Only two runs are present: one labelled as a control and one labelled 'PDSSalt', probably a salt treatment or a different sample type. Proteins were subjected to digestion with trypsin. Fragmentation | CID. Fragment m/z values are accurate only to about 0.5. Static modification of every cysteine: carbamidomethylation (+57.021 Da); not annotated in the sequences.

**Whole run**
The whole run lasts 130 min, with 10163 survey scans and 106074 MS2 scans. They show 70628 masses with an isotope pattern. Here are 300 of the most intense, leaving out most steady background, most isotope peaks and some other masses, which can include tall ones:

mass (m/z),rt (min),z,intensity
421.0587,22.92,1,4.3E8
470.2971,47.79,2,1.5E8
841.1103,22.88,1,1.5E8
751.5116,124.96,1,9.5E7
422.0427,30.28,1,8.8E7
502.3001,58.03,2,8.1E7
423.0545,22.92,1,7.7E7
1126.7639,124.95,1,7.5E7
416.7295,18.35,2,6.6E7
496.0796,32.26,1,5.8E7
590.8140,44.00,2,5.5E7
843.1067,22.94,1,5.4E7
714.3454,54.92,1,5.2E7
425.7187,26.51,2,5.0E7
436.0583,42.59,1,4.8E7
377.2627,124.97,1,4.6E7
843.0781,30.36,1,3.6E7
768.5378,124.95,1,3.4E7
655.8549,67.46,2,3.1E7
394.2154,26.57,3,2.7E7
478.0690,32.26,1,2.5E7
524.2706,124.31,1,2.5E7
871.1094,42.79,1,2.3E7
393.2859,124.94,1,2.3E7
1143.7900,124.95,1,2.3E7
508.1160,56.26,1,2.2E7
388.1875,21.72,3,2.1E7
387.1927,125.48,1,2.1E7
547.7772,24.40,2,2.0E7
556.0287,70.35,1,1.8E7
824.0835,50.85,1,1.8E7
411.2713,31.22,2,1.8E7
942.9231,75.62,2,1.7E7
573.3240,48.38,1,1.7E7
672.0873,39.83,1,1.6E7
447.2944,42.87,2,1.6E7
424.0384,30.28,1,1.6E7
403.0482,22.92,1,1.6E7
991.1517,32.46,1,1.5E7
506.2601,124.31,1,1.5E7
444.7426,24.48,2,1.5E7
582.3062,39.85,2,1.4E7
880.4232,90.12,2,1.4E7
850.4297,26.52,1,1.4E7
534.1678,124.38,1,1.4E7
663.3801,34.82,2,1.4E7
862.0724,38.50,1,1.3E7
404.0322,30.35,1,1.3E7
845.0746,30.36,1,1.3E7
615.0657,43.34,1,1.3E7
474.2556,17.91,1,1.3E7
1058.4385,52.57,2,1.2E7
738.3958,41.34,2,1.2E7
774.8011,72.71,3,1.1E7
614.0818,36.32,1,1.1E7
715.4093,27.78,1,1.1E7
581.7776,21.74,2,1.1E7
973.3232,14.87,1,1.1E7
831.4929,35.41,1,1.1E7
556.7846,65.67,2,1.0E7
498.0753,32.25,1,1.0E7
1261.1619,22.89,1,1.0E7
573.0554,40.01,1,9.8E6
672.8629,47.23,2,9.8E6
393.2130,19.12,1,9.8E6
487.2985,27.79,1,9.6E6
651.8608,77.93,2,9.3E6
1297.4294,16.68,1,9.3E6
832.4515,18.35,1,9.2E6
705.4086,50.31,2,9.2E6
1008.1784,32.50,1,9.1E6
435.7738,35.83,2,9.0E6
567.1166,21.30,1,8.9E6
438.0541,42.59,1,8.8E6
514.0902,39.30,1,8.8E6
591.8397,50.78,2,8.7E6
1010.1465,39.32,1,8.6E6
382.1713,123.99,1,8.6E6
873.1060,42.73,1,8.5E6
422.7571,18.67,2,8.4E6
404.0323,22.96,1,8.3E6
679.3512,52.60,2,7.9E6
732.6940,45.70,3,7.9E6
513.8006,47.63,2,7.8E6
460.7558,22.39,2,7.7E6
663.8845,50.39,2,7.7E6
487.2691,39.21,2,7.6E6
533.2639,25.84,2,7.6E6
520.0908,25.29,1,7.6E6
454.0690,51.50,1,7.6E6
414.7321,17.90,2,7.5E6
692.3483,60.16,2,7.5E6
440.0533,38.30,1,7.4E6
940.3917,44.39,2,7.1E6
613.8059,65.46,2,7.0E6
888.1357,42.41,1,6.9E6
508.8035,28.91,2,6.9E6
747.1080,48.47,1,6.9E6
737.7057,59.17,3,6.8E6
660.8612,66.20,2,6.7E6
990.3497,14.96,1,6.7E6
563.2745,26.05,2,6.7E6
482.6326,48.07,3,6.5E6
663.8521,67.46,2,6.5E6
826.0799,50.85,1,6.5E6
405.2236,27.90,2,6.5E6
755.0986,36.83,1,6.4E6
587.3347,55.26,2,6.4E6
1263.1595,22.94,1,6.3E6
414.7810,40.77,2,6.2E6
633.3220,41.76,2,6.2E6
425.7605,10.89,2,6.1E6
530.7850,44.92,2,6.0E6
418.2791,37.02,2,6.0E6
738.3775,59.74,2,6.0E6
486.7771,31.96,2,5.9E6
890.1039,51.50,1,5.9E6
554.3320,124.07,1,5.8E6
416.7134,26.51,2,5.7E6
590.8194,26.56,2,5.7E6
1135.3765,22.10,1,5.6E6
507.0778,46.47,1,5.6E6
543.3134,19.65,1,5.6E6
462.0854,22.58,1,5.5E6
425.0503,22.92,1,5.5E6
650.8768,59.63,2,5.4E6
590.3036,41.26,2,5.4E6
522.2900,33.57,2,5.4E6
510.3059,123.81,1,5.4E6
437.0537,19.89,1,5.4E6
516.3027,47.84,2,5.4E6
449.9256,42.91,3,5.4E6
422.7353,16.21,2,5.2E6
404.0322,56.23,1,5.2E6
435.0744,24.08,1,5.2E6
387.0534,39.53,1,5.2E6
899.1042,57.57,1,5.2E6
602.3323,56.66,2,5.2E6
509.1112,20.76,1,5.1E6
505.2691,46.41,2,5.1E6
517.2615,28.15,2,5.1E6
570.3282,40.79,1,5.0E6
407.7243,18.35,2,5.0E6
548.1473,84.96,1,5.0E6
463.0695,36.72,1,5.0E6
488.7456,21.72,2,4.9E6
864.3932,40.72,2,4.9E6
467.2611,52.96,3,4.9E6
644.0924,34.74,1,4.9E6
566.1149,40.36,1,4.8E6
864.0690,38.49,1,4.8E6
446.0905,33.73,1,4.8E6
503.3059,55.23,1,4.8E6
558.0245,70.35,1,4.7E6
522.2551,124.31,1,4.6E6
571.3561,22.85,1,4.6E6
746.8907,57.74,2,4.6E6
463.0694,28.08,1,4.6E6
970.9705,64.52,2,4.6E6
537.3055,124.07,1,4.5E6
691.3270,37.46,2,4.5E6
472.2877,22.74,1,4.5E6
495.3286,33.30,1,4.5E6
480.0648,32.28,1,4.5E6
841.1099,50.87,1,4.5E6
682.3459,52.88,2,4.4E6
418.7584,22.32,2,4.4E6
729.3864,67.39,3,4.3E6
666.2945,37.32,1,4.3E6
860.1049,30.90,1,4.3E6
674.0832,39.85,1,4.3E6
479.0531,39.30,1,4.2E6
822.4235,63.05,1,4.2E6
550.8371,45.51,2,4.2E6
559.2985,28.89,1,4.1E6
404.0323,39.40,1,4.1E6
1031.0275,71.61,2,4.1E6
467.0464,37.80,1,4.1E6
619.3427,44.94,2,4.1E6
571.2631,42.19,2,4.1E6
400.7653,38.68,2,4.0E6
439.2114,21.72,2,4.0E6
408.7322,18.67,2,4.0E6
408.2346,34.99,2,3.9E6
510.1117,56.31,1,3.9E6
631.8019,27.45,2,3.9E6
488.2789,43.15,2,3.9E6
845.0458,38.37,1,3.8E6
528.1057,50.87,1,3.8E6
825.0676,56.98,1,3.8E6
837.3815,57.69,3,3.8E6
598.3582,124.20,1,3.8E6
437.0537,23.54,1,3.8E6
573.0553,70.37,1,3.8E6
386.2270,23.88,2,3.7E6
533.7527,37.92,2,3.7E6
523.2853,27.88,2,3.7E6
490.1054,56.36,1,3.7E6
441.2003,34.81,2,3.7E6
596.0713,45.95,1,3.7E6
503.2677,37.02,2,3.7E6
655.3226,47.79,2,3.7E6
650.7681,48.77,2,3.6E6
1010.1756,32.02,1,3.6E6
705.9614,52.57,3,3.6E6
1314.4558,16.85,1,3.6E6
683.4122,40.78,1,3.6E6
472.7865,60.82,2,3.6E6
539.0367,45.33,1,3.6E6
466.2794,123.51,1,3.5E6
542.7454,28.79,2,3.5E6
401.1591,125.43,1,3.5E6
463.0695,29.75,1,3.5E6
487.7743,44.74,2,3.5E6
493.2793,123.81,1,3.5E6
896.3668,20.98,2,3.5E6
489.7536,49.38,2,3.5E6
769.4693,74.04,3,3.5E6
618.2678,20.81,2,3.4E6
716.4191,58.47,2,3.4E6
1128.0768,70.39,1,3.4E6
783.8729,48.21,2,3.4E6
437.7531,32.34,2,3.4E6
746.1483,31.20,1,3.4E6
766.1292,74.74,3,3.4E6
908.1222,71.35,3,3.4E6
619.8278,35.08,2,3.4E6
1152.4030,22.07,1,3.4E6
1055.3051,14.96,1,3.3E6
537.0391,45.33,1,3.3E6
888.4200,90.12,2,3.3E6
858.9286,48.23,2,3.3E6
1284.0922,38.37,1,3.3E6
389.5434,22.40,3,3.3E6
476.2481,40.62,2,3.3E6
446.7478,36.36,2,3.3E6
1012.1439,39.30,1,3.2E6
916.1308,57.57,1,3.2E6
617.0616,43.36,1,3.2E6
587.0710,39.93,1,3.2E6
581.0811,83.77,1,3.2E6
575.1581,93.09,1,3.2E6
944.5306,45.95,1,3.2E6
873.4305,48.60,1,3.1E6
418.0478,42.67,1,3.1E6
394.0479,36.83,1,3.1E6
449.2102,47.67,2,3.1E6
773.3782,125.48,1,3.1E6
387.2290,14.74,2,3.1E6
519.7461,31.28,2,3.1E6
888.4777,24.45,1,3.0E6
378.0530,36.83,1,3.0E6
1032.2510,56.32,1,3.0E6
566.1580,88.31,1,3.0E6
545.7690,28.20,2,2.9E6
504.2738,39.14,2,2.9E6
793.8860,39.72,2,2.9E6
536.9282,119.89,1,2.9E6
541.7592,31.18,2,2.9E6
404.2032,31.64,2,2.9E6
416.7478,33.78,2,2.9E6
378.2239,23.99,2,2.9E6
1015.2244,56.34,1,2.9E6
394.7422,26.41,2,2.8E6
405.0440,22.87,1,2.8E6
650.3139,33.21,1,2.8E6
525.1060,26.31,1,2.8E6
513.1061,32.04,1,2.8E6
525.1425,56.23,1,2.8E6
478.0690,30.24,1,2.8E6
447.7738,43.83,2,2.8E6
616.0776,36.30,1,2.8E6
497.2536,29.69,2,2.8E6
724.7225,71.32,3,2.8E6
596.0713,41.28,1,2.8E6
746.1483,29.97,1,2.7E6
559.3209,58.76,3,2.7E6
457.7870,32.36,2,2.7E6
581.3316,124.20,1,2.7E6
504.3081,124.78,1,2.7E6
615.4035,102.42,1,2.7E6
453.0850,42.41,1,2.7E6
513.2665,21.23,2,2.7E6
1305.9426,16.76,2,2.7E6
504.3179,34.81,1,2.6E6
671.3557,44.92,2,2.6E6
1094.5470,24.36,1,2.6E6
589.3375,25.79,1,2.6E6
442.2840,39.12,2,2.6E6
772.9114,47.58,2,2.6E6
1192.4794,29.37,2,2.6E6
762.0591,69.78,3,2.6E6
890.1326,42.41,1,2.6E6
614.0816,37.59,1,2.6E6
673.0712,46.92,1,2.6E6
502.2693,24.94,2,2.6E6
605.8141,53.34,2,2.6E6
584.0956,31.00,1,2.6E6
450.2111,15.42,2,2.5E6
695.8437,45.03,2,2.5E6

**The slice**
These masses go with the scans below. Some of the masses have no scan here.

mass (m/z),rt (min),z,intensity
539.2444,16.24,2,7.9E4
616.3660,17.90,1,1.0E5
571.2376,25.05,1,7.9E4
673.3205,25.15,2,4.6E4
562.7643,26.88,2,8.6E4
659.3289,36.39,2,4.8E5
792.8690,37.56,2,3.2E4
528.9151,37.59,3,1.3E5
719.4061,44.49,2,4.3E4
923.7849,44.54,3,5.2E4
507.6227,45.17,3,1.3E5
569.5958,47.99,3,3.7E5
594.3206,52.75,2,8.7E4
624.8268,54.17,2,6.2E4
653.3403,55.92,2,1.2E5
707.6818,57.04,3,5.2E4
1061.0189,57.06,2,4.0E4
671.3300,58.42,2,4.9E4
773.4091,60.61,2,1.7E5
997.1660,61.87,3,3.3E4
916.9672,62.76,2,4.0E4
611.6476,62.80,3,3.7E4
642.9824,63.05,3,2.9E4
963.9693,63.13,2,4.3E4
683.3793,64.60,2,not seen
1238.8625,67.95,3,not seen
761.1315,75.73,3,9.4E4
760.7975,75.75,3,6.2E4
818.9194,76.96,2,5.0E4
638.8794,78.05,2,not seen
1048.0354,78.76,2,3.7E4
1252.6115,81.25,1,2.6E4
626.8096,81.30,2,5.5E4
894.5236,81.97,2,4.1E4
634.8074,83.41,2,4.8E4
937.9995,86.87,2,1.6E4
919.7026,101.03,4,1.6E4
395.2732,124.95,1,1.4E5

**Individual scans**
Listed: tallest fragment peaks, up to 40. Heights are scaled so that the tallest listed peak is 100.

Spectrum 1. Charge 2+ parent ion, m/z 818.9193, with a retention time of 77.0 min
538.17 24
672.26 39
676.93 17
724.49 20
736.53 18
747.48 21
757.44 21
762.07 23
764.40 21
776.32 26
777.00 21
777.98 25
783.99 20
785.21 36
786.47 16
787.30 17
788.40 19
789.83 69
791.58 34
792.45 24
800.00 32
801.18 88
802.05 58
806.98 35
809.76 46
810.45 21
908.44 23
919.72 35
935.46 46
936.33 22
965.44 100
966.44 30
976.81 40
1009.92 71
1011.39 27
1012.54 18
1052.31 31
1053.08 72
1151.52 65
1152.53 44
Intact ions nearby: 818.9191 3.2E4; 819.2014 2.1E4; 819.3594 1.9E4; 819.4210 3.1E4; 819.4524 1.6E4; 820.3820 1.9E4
Putative peptide: GDSLLWGGSLIEYAR
ID confidence: highly likely
Alternatives: n/a
Peak labels: 538.17 y4, 672.26 b6, 764.40 y6, 786.47 b8, 809.76 parent-H2O^2, 908.44 y8, 965.44 y9, 966.44 y9 13C, 1151.52 y10, 1152.53 y10 13C

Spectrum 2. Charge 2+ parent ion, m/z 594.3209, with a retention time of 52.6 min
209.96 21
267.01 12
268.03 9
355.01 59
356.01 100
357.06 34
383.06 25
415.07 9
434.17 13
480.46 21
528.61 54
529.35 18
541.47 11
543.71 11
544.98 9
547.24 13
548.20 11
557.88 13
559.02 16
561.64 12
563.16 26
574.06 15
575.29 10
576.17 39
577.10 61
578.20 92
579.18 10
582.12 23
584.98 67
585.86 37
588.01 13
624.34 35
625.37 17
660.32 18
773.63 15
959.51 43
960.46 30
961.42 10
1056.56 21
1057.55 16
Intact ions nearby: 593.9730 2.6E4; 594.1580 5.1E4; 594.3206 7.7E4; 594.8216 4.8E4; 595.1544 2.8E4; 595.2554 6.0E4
Putative peptide: MPADLIISAEK
ID confidence: almost certain
Alternatives: n/a
Peak labels: 415.07 b4, 434.17 y4, 480.46 y9^2, 547.24 y5, 584.98 parent-H2O^2, 660.32 y6, 773.63 y7, 959.51 y9, 960.46 y9 13C, 1056.56 y10, 1057.55 y10 13C

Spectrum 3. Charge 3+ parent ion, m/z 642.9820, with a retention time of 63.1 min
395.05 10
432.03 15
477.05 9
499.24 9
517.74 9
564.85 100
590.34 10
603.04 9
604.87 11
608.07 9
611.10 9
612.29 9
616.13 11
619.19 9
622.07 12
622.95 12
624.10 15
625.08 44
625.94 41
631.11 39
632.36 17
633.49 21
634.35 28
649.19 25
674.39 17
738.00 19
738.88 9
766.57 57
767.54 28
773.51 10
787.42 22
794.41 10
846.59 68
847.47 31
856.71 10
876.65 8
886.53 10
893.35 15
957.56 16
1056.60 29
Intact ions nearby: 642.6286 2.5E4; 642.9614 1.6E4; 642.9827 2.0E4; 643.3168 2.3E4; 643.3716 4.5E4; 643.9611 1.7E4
Putative peptide: NPAVIADLVGDNVGDCAAR
ID confidence: highly likely
Alternatives: n/a
Peak labels: 477.05 y4, 517.74 y10^2, 590.34 b12^2, 624.10 y12^2, 631.11 b13-H2O^2, 649.19 y6, 773.51 y15^2, 794.41 b8, 893.35 b9

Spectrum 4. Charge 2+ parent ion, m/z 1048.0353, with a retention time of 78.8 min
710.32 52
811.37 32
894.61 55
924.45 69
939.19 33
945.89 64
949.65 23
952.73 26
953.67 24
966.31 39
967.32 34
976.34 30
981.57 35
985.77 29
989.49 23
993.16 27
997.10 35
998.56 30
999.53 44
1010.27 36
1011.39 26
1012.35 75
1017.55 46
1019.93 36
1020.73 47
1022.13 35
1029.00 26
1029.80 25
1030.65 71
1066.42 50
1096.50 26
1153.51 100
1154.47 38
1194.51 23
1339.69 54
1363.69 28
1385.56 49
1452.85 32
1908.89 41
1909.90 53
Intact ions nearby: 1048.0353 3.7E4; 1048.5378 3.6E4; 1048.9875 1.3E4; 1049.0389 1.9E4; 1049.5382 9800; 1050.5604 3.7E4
Putative peptide: SVDDLILSVGSGGGGAPAAAAAAPA
ID confidence: more likely than not
Alternatives: n/a
Peak labels: 710.32 y9, 924.45 b9-H2O, 981.57 b10-H2O, 999.53 b10, 1096.50 y15, 1153.51 y16, 1154.47 y16 13C, 1339.69 y18, 1385.56 b16, 1452.85 y19, 1908.89 y23, 1909.90 y23 13C

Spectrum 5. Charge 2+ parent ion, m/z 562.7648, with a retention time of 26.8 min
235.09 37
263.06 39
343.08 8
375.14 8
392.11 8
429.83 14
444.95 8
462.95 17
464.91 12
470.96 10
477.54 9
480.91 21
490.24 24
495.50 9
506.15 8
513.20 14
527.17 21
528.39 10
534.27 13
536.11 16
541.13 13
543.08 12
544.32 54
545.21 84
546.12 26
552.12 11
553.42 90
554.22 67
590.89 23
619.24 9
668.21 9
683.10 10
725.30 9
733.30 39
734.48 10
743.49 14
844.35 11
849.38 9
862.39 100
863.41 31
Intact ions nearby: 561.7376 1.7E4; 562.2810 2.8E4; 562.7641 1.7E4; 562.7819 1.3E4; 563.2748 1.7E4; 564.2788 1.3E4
Putative peptide: VYENEDSLR
ID confidence: almost certain
Alternatives: n/a
Peak labels: 235.09 a2, 263.06 b2, 375.14 y3, 392.11 b3, 490.24 y4, 506.15 b4, 513.20 y8^2, 553.42 parent-H2O^2, 619.24 y5, 733.30 y6, 734.48 y6 13C, 844.35 y7-H2O, 862.39 y7, 863.41 y7 13C

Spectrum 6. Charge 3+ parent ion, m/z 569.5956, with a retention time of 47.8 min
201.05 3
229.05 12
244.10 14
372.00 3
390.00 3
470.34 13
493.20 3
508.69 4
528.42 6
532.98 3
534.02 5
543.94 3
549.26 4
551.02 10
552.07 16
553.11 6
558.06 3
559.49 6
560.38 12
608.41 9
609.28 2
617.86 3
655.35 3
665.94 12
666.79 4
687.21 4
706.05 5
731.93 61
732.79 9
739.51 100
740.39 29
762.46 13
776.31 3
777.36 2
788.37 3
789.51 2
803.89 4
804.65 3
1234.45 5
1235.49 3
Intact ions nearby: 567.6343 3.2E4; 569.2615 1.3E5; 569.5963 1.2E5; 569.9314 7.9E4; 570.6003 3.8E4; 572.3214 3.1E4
Putative peptide: VEFDERPPDDFDPK isolated at M+1
ID confidence: almost certain
Alternatives: n/a
Peak labels: 201.05 a2, 229.05 b2, 244.10 y2, 608.41 y10^2, 665.94 y11^2, 731.93 b12^2, 739.51 y12^2, 776.31 b6, 803.89 y13^2

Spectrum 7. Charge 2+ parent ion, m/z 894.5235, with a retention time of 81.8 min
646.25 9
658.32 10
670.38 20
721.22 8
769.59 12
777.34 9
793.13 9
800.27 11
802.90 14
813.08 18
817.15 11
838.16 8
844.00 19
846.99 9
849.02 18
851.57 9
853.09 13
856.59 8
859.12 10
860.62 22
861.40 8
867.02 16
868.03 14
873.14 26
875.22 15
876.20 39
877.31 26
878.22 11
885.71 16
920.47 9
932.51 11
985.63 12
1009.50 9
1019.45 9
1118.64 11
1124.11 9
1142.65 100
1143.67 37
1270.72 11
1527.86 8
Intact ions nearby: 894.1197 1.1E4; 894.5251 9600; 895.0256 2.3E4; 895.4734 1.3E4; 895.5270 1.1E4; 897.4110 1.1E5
Putative peptide: SVLFAQPIYVPVLVSR
ID confidence: highly likely
Alternatives: n/a
Peak labels: 646.25 b6, 670.38 y6, 769.59 y7, 856.59 b8, 885.71 parent-H2O^2, 932.51 y8, 1019.45 b9, 1118.64 b10, 1142.65 y10, 1143.67 y10 13C, 1270.72 y11

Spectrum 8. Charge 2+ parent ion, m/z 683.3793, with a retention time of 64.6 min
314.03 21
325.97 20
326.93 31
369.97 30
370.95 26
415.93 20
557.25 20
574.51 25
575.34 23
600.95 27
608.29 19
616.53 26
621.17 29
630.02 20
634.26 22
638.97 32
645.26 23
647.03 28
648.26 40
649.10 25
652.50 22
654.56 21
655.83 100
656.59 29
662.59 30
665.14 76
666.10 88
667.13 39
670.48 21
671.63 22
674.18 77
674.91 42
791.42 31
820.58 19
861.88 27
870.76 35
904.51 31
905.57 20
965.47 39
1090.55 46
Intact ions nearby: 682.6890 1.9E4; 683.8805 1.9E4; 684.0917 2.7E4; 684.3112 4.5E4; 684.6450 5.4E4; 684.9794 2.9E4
Putative peptide: FQSVISFRPTLA
ID confidence: almost certain
Alternatives: n/a
Peak labels: 557.25 b5-H2O or y5, 575.34 b5, 600.95 y11-H2O^2, 638.97 b11^2, 645.26 b6-NH3, 674.18 parent-H2O^2, 791.42 y7, 904.51 y8, 905.57 y8 13C, 965.47 b8, 1090.55 y10

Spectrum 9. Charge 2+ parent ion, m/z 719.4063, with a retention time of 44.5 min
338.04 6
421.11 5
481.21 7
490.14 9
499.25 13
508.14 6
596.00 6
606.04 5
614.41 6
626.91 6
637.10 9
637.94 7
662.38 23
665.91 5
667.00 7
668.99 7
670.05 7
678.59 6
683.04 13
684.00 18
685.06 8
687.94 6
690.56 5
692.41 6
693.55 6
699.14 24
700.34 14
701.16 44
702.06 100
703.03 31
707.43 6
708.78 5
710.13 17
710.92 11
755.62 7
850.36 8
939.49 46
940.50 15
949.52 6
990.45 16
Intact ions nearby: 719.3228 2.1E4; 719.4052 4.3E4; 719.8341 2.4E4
Putative peptide: VANTLPANIPNSVK
ID confidence: more likely than not
Alternatives: n/a
Peak labels: 481.21 b5-H2O, 499.25 b5, 670.05 y13^2, 710.13 parent-H2O^2, 939.49 y9, 940.50 y9 13C

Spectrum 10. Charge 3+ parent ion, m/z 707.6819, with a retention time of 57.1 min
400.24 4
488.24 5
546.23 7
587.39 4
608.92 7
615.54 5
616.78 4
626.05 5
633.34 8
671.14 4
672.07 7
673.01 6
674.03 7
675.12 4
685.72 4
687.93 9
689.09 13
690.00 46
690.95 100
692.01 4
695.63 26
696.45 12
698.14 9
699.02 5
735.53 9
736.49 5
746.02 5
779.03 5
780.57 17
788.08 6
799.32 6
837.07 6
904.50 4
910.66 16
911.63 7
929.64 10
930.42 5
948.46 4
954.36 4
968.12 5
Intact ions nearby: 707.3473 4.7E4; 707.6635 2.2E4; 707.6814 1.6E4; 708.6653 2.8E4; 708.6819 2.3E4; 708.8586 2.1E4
Putative peptide: MINTSEEIAQVGTISANGER isolated at M+1
ID confidence: about even
Alternatives: n/a
Peak labels: 546.23 y5, 608.92 b11^2, 633.34 y6, 687.93 b13^2, 735.53 b14-H2O^2, 904.50 y9, 929.64 y18-H2O^2

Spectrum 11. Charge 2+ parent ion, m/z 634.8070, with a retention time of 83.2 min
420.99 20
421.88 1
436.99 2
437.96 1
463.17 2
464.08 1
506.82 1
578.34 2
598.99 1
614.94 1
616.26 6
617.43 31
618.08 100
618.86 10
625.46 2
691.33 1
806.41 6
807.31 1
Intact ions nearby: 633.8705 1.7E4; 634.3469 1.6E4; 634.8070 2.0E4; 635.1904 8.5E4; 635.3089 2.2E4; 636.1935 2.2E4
Putative peptide: GYLEDPTTM[+15.9949]LL
ID confidence: about even
Alternatives: n/a
Peak labels: 463.17 b4, 806.41 y7, 807.31 y7 13C

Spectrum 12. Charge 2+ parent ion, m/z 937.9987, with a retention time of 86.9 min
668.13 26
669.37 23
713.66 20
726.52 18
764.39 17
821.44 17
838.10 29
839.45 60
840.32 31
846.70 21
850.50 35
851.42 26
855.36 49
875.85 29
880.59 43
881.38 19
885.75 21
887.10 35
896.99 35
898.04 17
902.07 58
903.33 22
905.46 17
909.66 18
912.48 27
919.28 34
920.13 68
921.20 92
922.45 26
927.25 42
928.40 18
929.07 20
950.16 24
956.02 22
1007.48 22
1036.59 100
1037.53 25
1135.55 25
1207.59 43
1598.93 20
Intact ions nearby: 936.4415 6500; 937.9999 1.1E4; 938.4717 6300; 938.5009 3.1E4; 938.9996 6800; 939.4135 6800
Putative peptide: GVDEILLVSVNDPFVMK
ID confidence: highly likely
Alternatives: n/a
Peak labels: 821.44 b8-H2O, 839.45 b8, 840.32 b8 13C, 850.50 y7, 909.66 y16^2, 929.07 parent-H2O^2, 1007.48 b10-H2O, 1036.59 y9, 1037.53 y9 13C, 1135.55 y10

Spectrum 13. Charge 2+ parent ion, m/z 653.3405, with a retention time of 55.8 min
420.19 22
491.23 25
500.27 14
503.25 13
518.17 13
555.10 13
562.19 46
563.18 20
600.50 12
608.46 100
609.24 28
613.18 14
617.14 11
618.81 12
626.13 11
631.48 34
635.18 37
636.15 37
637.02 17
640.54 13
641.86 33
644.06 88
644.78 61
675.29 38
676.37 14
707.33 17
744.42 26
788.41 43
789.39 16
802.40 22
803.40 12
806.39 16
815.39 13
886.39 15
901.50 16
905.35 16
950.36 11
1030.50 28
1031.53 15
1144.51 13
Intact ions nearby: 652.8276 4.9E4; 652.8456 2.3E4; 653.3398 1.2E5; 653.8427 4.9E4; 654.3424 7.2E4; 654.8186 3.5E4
Putative peptide: MGTDLLLAASGEK
ID confidence: almost certain
Alternatives: n/a
Peak labels: 420.19 y4, 491.23 y5, 518.17 b5, 562.19 y6, 563.18 y6 13C, 613.18 b6-H2O, 644.06 parent-H2O^2, 675.29 y7, 676.37 y7 13C, 744.42 b7, 788.41 y8, 789.39 y8 13C, 815.39 b8, 886.39 b9, 901.50 y9, 1030.50 b11, 1031.53 b11 13C

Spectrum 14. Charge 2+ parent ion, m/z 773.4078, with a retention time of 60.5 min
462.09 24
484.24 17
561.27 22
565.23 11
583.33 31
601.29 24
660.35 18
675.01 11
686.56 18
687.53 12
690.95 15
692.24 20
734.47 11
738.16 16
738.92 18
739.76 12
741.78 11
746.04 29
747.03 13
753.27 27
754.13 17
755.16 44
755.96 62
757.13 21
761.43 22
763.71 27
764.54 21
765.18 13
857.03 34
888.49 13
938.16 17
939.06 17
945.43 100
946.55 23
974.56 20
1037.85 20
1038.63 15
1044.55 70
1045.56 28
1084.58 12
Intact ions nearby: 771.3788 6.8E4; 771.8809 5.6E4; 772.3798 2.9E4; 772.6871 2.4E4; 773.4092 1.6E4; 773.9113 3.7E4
Putative peptide: ETTGIVGLDVVSEAR
ID confidence: highly likely
Alternatives: n/a
Peak labels: 462.09 y4, 484.24 b5-H2O, 561.27 y5, 583.33 b6-H2O, 601.29 b6, 660.35 y6, 888.49 y8, 945.43 y9, 946.55 y9 13C, 1044.55 y10, 1045.56 y10 13C, 1084.58 b11

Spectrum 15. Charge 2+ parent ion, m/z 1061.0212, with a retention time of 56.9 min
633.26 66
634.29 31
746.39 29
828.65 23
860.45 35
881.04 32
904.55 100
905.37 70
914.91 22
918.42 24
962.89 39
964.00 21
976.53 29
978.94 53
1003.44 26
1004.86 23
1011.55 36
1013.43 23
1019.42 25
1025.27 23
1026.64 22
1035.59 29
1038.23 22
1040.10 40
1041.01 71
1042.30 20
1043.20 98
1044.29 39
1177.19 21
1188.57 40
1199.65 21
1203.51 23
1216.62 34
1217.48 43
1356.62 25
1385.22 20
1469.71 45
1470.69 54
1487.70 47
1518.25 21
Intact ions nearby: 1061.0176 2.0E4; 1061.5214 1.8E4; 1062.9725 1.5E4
Putative peptide: MINTSEEIAQVGTISANGER isolated at M+1
ID confidence: highly likely
Alternatives: n/a
Peak labels: 633.26 y6, 634.29 y6 13C, 746.39 y7, 904.55 y9, 905.37 y9 13C, 918.42 b8, 1003.44 y10, 1199.65 b11-NH3, 1216.62 b11, 1356.62 b13-H2O, 1469.71 b14-H2O, 1470.69 b14-NH3, 1487.70 b14

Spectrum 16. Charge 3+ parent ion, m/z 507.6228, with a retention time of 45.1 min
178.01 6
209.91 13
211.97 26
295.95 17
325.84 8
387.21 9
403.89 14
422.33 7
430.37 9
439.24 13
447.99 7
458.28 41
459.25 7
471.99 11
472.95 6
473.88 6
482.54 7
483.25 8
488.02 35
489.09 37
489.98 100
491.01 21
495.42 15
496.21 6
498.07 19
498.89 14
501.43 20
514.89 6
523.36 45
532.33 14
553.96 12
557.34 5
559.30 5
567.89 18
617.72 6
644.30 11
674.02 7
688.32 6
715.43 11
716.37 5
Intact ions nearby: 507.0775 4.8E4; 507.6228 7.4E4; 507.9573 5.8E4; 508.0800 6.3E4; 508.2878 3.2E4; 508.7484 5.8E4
Putative peptide: LHAENIQASVAVLR
ID confidence: almost certain
Alternatives: n/a
Peak labels: 387.21 y3, 403.89 b7^2, 422.33 y8^2, 430.37 b8-H2O^2, 439.24 b8^2, 458.28 y4, 459.25 y4 13C, 473.88 b9-H2O^2, 523.36 b10-H2O^2, 532.33 b10^2, 557.34 y5, 567.89 b11^2, 644.30 y6, 674.02 b13^2, 715.43 y7, 716.37 y7 13C

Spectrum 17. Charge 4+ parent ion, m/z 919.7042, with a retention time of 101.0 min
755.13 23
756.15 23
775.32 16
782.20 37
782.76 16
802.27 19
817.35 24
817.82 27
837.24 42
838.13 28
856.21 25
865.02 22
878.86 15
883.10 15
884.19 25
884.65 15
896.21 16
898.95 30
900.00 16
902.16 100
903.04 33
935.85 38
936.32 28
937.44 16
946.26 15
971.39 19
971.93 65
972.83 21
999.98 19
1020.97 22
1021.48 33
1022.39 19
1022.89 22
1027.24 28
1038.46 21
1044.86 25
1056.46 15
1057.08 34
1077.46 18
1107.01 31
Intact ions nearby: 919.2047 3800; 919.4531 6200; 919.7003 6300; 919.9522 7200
Putative peptide: VLMTVIDTSTDTTALAVACYDLSQFLQYHPSGR isolated at M+2
ID confidence: about even
Alternatives: n/a
Peak labels: 817.35 b16^2, 971.93 y16^2, 1021.48 y17^2, 1056.46 y18^2

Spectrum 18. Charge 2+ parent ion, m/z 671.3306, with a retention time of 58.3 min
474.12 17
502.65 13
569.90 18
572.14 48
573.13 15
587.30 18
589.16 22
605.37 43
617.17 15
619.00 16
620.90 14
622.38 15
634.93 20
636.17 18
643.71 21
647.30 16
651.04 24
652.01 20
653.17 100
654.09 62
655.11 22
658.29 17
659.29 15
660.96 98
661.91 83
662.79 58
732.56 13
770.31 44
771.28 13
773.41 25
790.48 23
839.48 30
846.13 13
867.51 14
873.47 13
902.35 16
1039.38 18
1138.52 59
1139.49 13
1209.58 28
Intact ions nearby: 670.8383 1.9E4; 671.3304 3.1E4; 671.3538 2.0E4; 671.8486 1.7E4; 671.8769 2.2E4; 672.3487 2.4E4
Putative peptide: ITIDPDDPTAVAN
ID confidence: almost certain
Alternatives: n/a
Peak labels: 572.14 y6, 573.13 y6 13C, 770.31 b7, 771.28 b7 13C, 1039.38 b10, 1138.52 b11, 1139.49 b11 13C, 1209.58 b12

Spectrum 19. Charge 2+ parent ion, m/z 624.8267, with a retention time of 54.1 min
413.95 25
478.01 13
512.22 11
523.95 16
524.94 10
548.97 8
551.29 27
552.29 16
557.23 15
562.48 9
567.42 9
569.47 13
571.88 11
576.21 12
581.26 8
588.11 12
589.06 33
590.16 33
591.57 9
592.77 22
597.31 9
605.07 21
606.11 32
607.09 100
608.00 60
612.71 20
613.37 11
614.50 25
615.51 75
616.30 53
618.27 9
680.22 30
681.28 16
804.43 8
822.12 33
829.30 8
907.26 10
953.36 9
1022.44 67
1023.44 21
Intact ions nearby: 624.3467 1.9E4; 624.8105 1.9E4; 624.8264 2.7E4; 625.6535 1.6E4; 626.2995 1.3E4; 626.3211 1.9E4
Putative peptide: LIDNLEGEFAK
ID confidence: highly likely
Alternatives: n/a
Peak labels: 551.29 y5, 569.47 b5, 615.51 parent-H2O^2, 680.22 y6, 907.26 y8, 1022.44 y9, 1023.44 y9 13C

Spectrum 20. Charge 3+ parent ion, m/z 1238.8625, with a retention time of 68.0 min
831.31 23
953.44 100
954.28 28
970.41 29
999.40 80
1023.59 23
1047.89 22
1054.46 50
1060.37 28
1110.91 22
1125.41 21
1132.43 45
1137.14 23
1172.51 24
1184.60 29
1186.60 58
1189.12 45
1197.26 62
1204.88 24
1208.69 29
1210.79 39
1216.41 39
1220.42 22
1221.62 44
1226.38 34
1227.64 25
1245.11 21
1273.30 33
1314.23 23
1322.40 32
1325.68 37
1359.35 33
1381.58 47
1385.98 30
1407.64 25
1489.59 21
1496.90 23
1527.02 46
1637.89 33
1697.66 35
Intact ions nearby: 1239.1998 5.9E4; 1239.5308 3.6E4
Putative peptide: EGEDFQPAADGGVDTYGYSTETVVTATGNEGEYER
ID confidence: highly likely
Alternatives: n/a
Peak labels: 953.44 y8, 954.28 y8 13C, 1054.46 y9, 1060.37 b10, 1125.41 y10, 1137.14 b22-H2O^2, 1186.60 b23-H2O^2, 1221.62 y22^2, 1226.38 y11, 1245.11 b24^2, 1325.68 y12, 1381.58 b27^2, 1385.98 y26^2, 1407.64 y13-NH3, 1489.59 b15

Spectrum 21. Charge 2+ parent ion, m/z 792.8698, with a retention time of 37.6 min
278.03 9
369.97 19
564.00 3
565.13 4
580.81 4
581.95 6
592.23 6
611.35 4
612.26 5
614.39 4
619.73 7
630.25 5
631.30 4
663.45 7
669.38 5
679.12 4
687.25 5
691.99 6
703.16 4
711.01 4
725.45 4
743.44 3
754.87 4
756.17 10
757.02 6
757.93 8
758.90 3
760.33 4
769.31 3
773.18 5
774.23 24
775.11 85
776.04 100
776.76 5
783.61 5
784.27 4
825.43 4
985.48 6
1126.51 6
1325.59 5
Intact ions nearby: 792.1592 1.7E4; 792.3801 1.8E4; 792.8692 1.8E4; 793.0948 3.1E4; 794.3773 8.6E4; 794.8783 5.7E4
Putative peptide: DIEELCHNDQAIK
ID confidence: highly likely
Alternatives: n/a
Peak labels: 614.39 y10^2, 679.12 y11^2, 760.33 b6, 825.43 y7, 985.48 y8, 1126.51 b9, 1325.59 b11

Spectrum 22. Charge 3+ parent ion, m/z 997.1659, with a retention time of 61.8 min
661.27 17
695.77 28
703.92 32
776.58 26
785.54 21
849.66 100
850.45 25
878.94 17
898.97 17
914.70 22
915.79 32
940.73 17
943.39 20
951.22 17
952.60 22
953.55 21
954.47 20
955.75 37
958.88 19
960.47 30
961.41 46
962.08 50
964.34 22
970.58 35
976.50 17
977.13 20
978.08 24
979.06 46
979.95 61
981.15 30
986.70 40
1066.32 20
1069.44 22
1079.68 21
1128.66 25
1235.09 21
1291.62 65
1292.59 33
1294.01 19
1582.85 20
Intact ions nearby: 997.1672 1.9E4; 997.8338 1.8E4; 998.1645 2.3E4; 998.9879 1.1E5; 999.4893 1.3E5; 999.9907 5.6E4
Putative peptide: RLEQWLIENHSYQPQYAVTELNEK isolated at M+1
ID confidence: more likely than not
Alternatives: n/a
Peak labels: 703.92 b11^2, 776.58 b12-H2O^2, 785.54 b12^2, 849.66 b13^2, 961.41 y16^2, 962.08 b15^2, 1066.32 y9, 1128.66 b18^2, 1235.09 b20-NH3^2 or b20-H2O^2, 1291.62 y11, 1292.59 y11 13C, 1582.85 y13

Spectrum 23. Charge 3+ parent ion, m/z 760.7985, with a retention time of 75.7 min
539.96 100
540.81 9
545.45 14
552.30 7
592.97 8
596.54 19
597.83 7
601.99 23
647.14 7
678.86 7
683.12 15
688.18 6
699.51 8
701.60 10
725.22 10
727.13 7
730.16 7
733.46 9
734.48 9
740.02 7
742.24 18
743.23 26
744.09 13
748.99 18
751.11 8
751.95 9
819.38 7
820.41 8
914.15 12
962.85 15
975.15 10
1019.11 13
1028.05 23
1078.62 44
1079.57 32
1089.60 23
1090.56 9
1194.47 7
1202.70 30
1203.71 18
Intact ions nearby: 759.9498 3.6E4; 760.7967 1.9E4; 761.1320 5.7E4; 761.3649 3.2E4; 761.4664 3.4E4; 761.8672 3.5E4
Putative peptide: LLAGVTIAHGGVIPNINAVLLPK
ID confidence: highly likely
Alternatives: n/a
Peak labels: 539.96 y10^2, 545.45 b12^2, 552.30 y5-NH3, 592.97 b13-H2O^2, 596.54 y11^2, 601.99 b13^2, 914.15 y18^2, 962.85 b20^2, 1028.05 y21^2, 1078.62 y10, 1079.57 y10 13C, 1089.60 b12, 1090.56 b12 13C, 1202.70 b13, 1203.71 b13 13C

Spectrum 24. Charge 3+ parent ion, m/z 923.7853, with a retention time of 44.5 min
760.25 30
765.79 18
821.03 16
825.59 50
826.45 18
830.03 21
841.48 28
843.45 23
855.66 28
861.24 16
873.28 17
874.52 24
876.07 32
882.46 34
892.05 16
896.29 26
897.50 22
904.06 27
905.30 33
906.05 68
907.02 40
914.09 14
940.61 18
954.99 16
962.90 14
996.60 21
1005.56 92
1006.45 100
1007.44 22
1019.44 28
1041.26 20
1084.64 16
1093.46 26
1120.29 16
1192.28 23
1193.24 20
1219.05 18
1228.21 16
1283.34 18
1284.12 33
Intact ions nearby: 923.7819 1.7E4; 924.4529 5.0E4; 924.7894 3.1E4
Putative peptide: TADSAAATATASTPSATAESPEPPVATPAK
ID confidence: about even
Alternatives: n/a
Peak labels: 760.25 b9, 825.59 y17^2, 830.03 b19-H2O^2, 861.24 b10, 876.07 y18^2, 882.46 b20^2, 954.99 y20^2, 1005.56 y21^2, 1006.45 y10, 1007.44 y10 13C, 1019.44 b12, 1041.26 y22^2, 1093.46 y11, 1120.29 b13, 1228.21 b27^2

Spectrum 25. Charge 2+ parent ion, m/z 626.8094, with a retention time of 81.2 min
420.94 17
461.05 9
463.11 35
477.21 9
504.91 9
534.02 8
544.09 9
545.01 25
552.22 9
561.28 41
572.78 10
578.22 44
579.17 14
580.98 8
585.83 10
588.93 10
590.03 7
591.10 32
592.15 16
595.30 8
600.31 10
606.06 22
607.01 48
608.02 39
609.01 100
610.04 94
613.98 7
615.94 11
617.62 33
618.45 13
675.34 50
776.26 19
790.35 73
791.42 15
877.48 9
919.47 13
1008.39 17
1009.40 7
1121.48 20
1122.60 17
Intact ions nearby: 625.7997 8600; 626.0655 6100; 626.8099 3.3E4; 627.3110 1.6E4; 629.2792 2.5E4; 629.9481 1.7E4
Putative peptide: GYLEDPTTMLL
ID confidence: almost certain
Alternatives: n/a
Peak labels: 463.11 b4, 477.21 y4, 578.22 y5 or b5, 617.62 parent-H2O^2, 675.34 y6, 776.26 b7, 790.35 y7, 791.42 y7 13C, 877.48 b8, 919.47 y8, 1008.39 b9, 1009.40 b9 13C, 1121.48 b10, 1122.60 b10 13C

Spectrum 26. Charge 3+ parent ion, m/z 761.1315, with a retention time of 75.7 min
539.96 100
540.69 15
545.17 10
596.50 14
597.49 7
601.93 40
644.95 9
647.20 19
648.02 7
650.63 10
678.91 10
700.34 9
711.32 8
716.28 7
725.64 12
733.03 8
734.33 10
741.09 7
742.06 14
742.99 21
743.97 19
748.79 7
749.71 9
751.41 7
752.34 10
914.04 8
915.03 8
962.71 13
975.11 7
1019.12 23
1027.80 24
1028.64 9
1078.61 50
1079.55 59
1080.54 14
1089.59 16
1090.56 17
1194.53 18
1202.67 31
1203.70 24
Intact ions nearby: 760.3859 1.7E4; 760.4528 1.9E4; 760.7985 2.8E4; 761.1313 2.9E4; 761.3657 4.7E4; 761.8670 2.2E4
Putative peptide: LLAGVTIAHGGVIPNINAVLLPK isolated at M+1
ID confidence: highly likely
Alternatives: n/a
Peak labels: 539.96 y10^2, 545.17 b12^2, 596.50 y11^2, 601.93 b13^2, 650.63 b14^2, 914.04 y18^2, 962.71 b20^2, 1027.80 y21^2, 1078.61 y10, 1089.59 b12, 1202.67 b13, 1203.70 b13 13C

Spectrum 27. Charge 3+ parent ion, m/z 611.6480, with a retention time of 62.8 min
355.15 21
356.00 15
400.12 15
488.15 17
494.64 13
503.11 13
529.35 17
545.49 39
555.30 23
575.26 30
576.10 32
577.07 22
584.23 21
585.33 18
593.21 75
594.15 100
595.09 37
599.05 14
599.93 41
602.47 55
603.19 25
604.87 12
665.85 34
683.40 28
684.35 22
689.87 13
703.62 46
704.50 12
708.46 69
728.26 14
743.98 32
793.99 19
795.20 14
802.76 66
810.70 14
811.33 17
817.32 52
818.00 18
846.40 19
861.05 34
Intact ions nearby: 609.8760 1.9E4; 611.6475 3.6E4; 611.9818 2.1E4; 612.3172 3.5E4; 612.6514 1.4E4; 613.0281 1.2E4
Putative peptide: AGQFVDQLGAYVRPTPN
ID confidence: highly likely
Alternatives: n/a
Peak labels: 488.15 y9^2, 503.11 b5, 576.10 b11^2, 584.23 y5, 665.85 y12^2, 683.40 y6, 703.62 b13^2, 728.26 b7-H2O, 802.76 b15^2, 846.40 y7

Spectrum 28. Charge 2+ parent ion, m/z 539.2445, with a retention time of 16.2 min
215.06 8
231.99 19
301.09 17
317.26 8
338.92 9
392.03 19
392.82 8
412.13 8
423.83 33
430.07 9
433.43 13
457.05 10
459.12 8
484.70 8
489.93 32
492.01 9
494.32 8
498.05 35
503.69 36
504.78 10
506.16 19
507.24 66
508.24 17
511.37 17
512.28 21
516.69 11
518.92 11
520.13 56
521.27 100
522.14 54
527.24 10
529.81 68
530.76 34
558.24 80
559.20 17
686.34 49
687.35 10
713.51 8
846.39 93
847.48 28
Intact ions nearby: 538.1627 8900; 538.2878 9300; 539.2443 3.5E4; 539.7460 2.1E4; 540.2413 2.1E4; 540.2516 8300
Putative peptide: ACCGAPGSVAK
ID confidence: almost certain
Alternatives: n/a
Peak labels: 231.99 b2, 317.26 y3, 392.03 b3, 423.83 y9^2, 503.69 y10^2, 520.13 b5, 558.24 y6, 559.20 y6 13C, 686.34 y8, 687.35 y8 13C, 846.39 y9, 847.48 y9 13C

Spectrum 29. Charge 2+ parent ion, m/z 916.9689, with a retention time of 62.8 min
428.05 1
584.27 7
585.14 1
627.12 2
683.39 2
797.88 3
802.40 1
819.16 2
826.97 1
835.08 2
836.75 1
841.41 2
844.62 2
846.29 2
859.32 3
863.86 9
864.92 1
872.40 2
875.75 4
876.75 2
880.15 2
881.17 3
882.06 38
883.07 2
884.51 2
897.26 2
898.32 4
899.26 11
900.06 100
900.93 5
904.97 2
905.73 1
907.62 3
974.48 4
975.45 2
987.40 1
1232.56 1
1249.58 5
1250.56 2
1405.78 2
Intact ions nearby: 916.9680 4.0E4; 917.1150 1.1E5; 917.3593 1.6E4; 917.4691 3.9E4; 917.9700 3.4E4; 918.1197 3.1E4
Same neutral mass as scan 27, in a different charge state and at about the same time. Shared peaks include that scan's y5, y6 and y7.
Putative peptide: AGQFVDQLGAYVRPTPN
ID confidence: highly likely
Alternatives: n/a
Peak labels: 584.27 y5, 585.14 y5 13C, 683.39 y6, 841.41 b8-H2O, 846.29 y7, 859.32 b8, 898.32 b9-H2O, 899.26 b9-NH3, 974.48 y9, 975.45 y9 13C, 987.40 b10, 1249.58 b12, 1250.56 b12 13C, 1405.78 b13

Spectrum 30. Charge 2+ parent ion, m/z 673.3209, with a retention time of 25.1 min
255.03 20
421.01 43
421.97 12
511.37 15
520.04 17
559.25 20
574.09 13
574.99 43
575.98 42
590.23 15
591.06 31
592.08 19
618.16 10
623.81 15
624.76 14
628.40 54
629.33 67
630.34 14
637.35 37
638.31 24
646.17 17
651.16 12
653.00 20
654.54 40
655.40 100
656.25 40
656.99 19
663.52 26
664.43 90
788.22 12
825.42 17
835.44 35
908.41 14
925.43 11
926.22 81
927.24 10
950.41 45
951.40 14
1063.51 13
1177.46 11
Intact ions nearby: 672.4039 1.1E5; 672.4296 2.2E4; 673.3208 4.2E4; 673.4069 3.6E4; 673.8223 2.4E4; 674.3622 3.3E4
Putative peptide: APNLDGSTSEGAAR
ID confidence: almost certain
Alternatives: n/a
Peak labels: 255.03 a3, 511.37 b5, 590.23 y6, 637.35 b7-H2O, 655.40 b7, 656.25 b7 13C, 664.43 parent-H2O^2, 825.42 b9-H2O, 835.44 y9, 950.41 y10, 951.40 y10 13C, 1063.51 y11, 1177.46 y12

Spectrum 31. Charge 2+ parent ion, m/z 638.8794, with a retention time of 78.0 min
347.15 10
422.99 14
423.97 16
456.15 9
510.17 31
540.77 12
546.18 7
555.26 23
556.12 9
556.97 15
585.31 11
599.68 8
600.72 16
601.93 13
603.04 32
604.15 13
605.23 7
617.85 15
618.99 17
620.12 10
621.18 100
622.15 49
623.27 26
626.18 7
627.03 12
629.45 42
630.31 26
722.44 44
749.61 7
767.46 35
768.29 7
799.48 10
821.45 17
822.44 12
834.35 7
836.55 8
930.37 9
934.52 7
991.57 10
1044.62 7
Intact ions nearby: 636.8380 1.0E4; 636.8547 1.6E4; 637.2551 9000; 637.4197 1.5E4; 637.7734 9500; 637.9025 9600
Putative peptide: GDLGLVVLYLSK
ID confidence: almost certain
Alternatives: n/a
Peak labels: 347.15 y3, 456.15 b5, 510.17 y4, 555.26 b6, 556.12 b6 13C, 629.45 parent-H2O^2, 722.44 y6, 767.46 b8, 768.29 b8 13C, 821.45 y7, 930.37 b9, 934.52 y8, 991.57 y9

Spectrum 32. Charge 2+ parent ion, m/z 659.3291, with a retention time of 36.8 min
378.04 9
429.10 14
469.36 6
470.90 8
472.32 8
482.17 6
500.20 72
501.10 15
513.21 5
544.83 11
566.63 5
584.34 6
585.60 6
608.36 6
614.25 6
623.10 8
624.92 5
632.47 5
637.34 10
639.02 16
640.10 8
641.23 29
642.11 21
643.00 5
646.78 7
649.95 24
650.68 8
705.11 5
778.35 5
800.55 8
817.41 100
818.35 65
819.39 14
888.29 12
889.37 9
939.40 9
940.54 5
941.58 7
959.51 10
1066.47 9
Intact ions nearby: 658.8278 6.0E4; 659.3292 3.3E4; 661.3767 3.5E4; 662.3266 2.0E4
Putative peptide: DIEAAPPGGGYAAK isolated at M+1
ID confidence: highly likely
Alternatives: n/a
Peak labels: 429.10 b4, 472.32 a5, 482.17 b5-H2O, 500.20 b5, 501.10 b5 13C, 544.83 y12^2, 623.10 y7, 649.95 parent-H2O^2, 817.41 y9, 818.35 y9 13C, 888.29 y10, 889.37 y10 13C, 959.51 y11

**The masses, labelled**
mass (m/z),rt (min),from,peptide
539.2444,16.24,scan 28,ACCGAPGSVAK
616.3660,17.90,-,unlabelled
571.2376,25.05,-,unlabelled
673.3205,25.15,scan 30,APNLDGSTSEGAAR
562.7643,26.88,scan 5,VYENEDSLR
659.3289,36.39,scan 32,DIEAAPPGGGYAAK isolated at M+1
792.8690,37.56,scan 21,DIEELCHNDQAIK
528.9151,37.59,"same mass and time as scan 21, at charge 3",DIEELCHNDQAIK
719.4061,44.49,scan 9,VANTLPANIPNSVK (uncertain)
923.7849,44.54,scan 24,TADSAAATATASTPSATAESPEPPVATPAK (uncertain)
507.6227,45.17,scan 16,LHAENIQASVAVLR
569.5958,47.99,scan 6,VEFDERPPDDFDPK isolated at M+1
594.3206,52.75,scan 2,MPADLIISAEK
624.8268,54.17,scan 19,LIDNLEGEFAK
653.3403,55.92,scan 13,MGTDLLLAASGEK
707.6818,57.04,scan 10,MINTSEEIAQVGTISANGER isolated at M+1 (uncertain)
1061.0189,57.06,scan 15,MINTSEEIAQVGTISANGER isolated at M+1
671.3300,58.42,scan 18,ITIDPDDPTAVAN
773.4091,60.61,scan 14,ETTGIVGLDVVSEAR
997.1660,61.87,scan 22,RLEQWLIENHSYQPQYAVTELNEK isolated at M+1 (uncertain)
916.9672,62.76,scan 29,AGQFVDQLGAYVRPTPN
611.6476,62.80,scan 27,AGQFVDQLGAYVRPTPN
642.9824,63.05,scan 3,NPAVIADLVGDNVGDCAAR
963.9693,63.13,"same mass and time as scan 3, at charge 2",NPAVIADLVGDNVGDCAAR
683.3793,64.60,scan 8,FQSVISFRPTLA
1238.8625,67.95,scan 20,EGEDFQPAADGGVDTYGYSTETVVTATGNEGEYER
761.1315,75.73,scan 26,LLAGVTIAHGGVIPNINAVLLPK isolated at M+1
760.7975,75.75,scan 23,LLAGVTIAHGGVIPNINAVLLPK
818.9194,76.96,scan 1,GDSLLWGGSLIEYAR
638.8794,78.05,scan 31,GDLGLVVLYLSK
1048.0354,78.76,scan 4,SVDDLILSVGSGGGGAPAAAAAAPA (uncertain)
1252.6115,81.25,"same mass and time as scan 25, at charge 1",GYLEDPTTMLL
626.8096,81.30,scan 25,GYLEDPTTMLL
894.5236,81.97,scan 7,SVLFAQPIYVPVLVSR
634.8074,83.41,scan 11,GYLEDPTTM[+15.9949]LL (uncertain)
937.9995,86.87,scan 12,GVDEILLVSVNDPFVMK
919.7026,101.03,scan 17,VLMTVIDTSTDTTALAVACYDLSQFLQYHPSGR isolated at M+2 (uncertain)
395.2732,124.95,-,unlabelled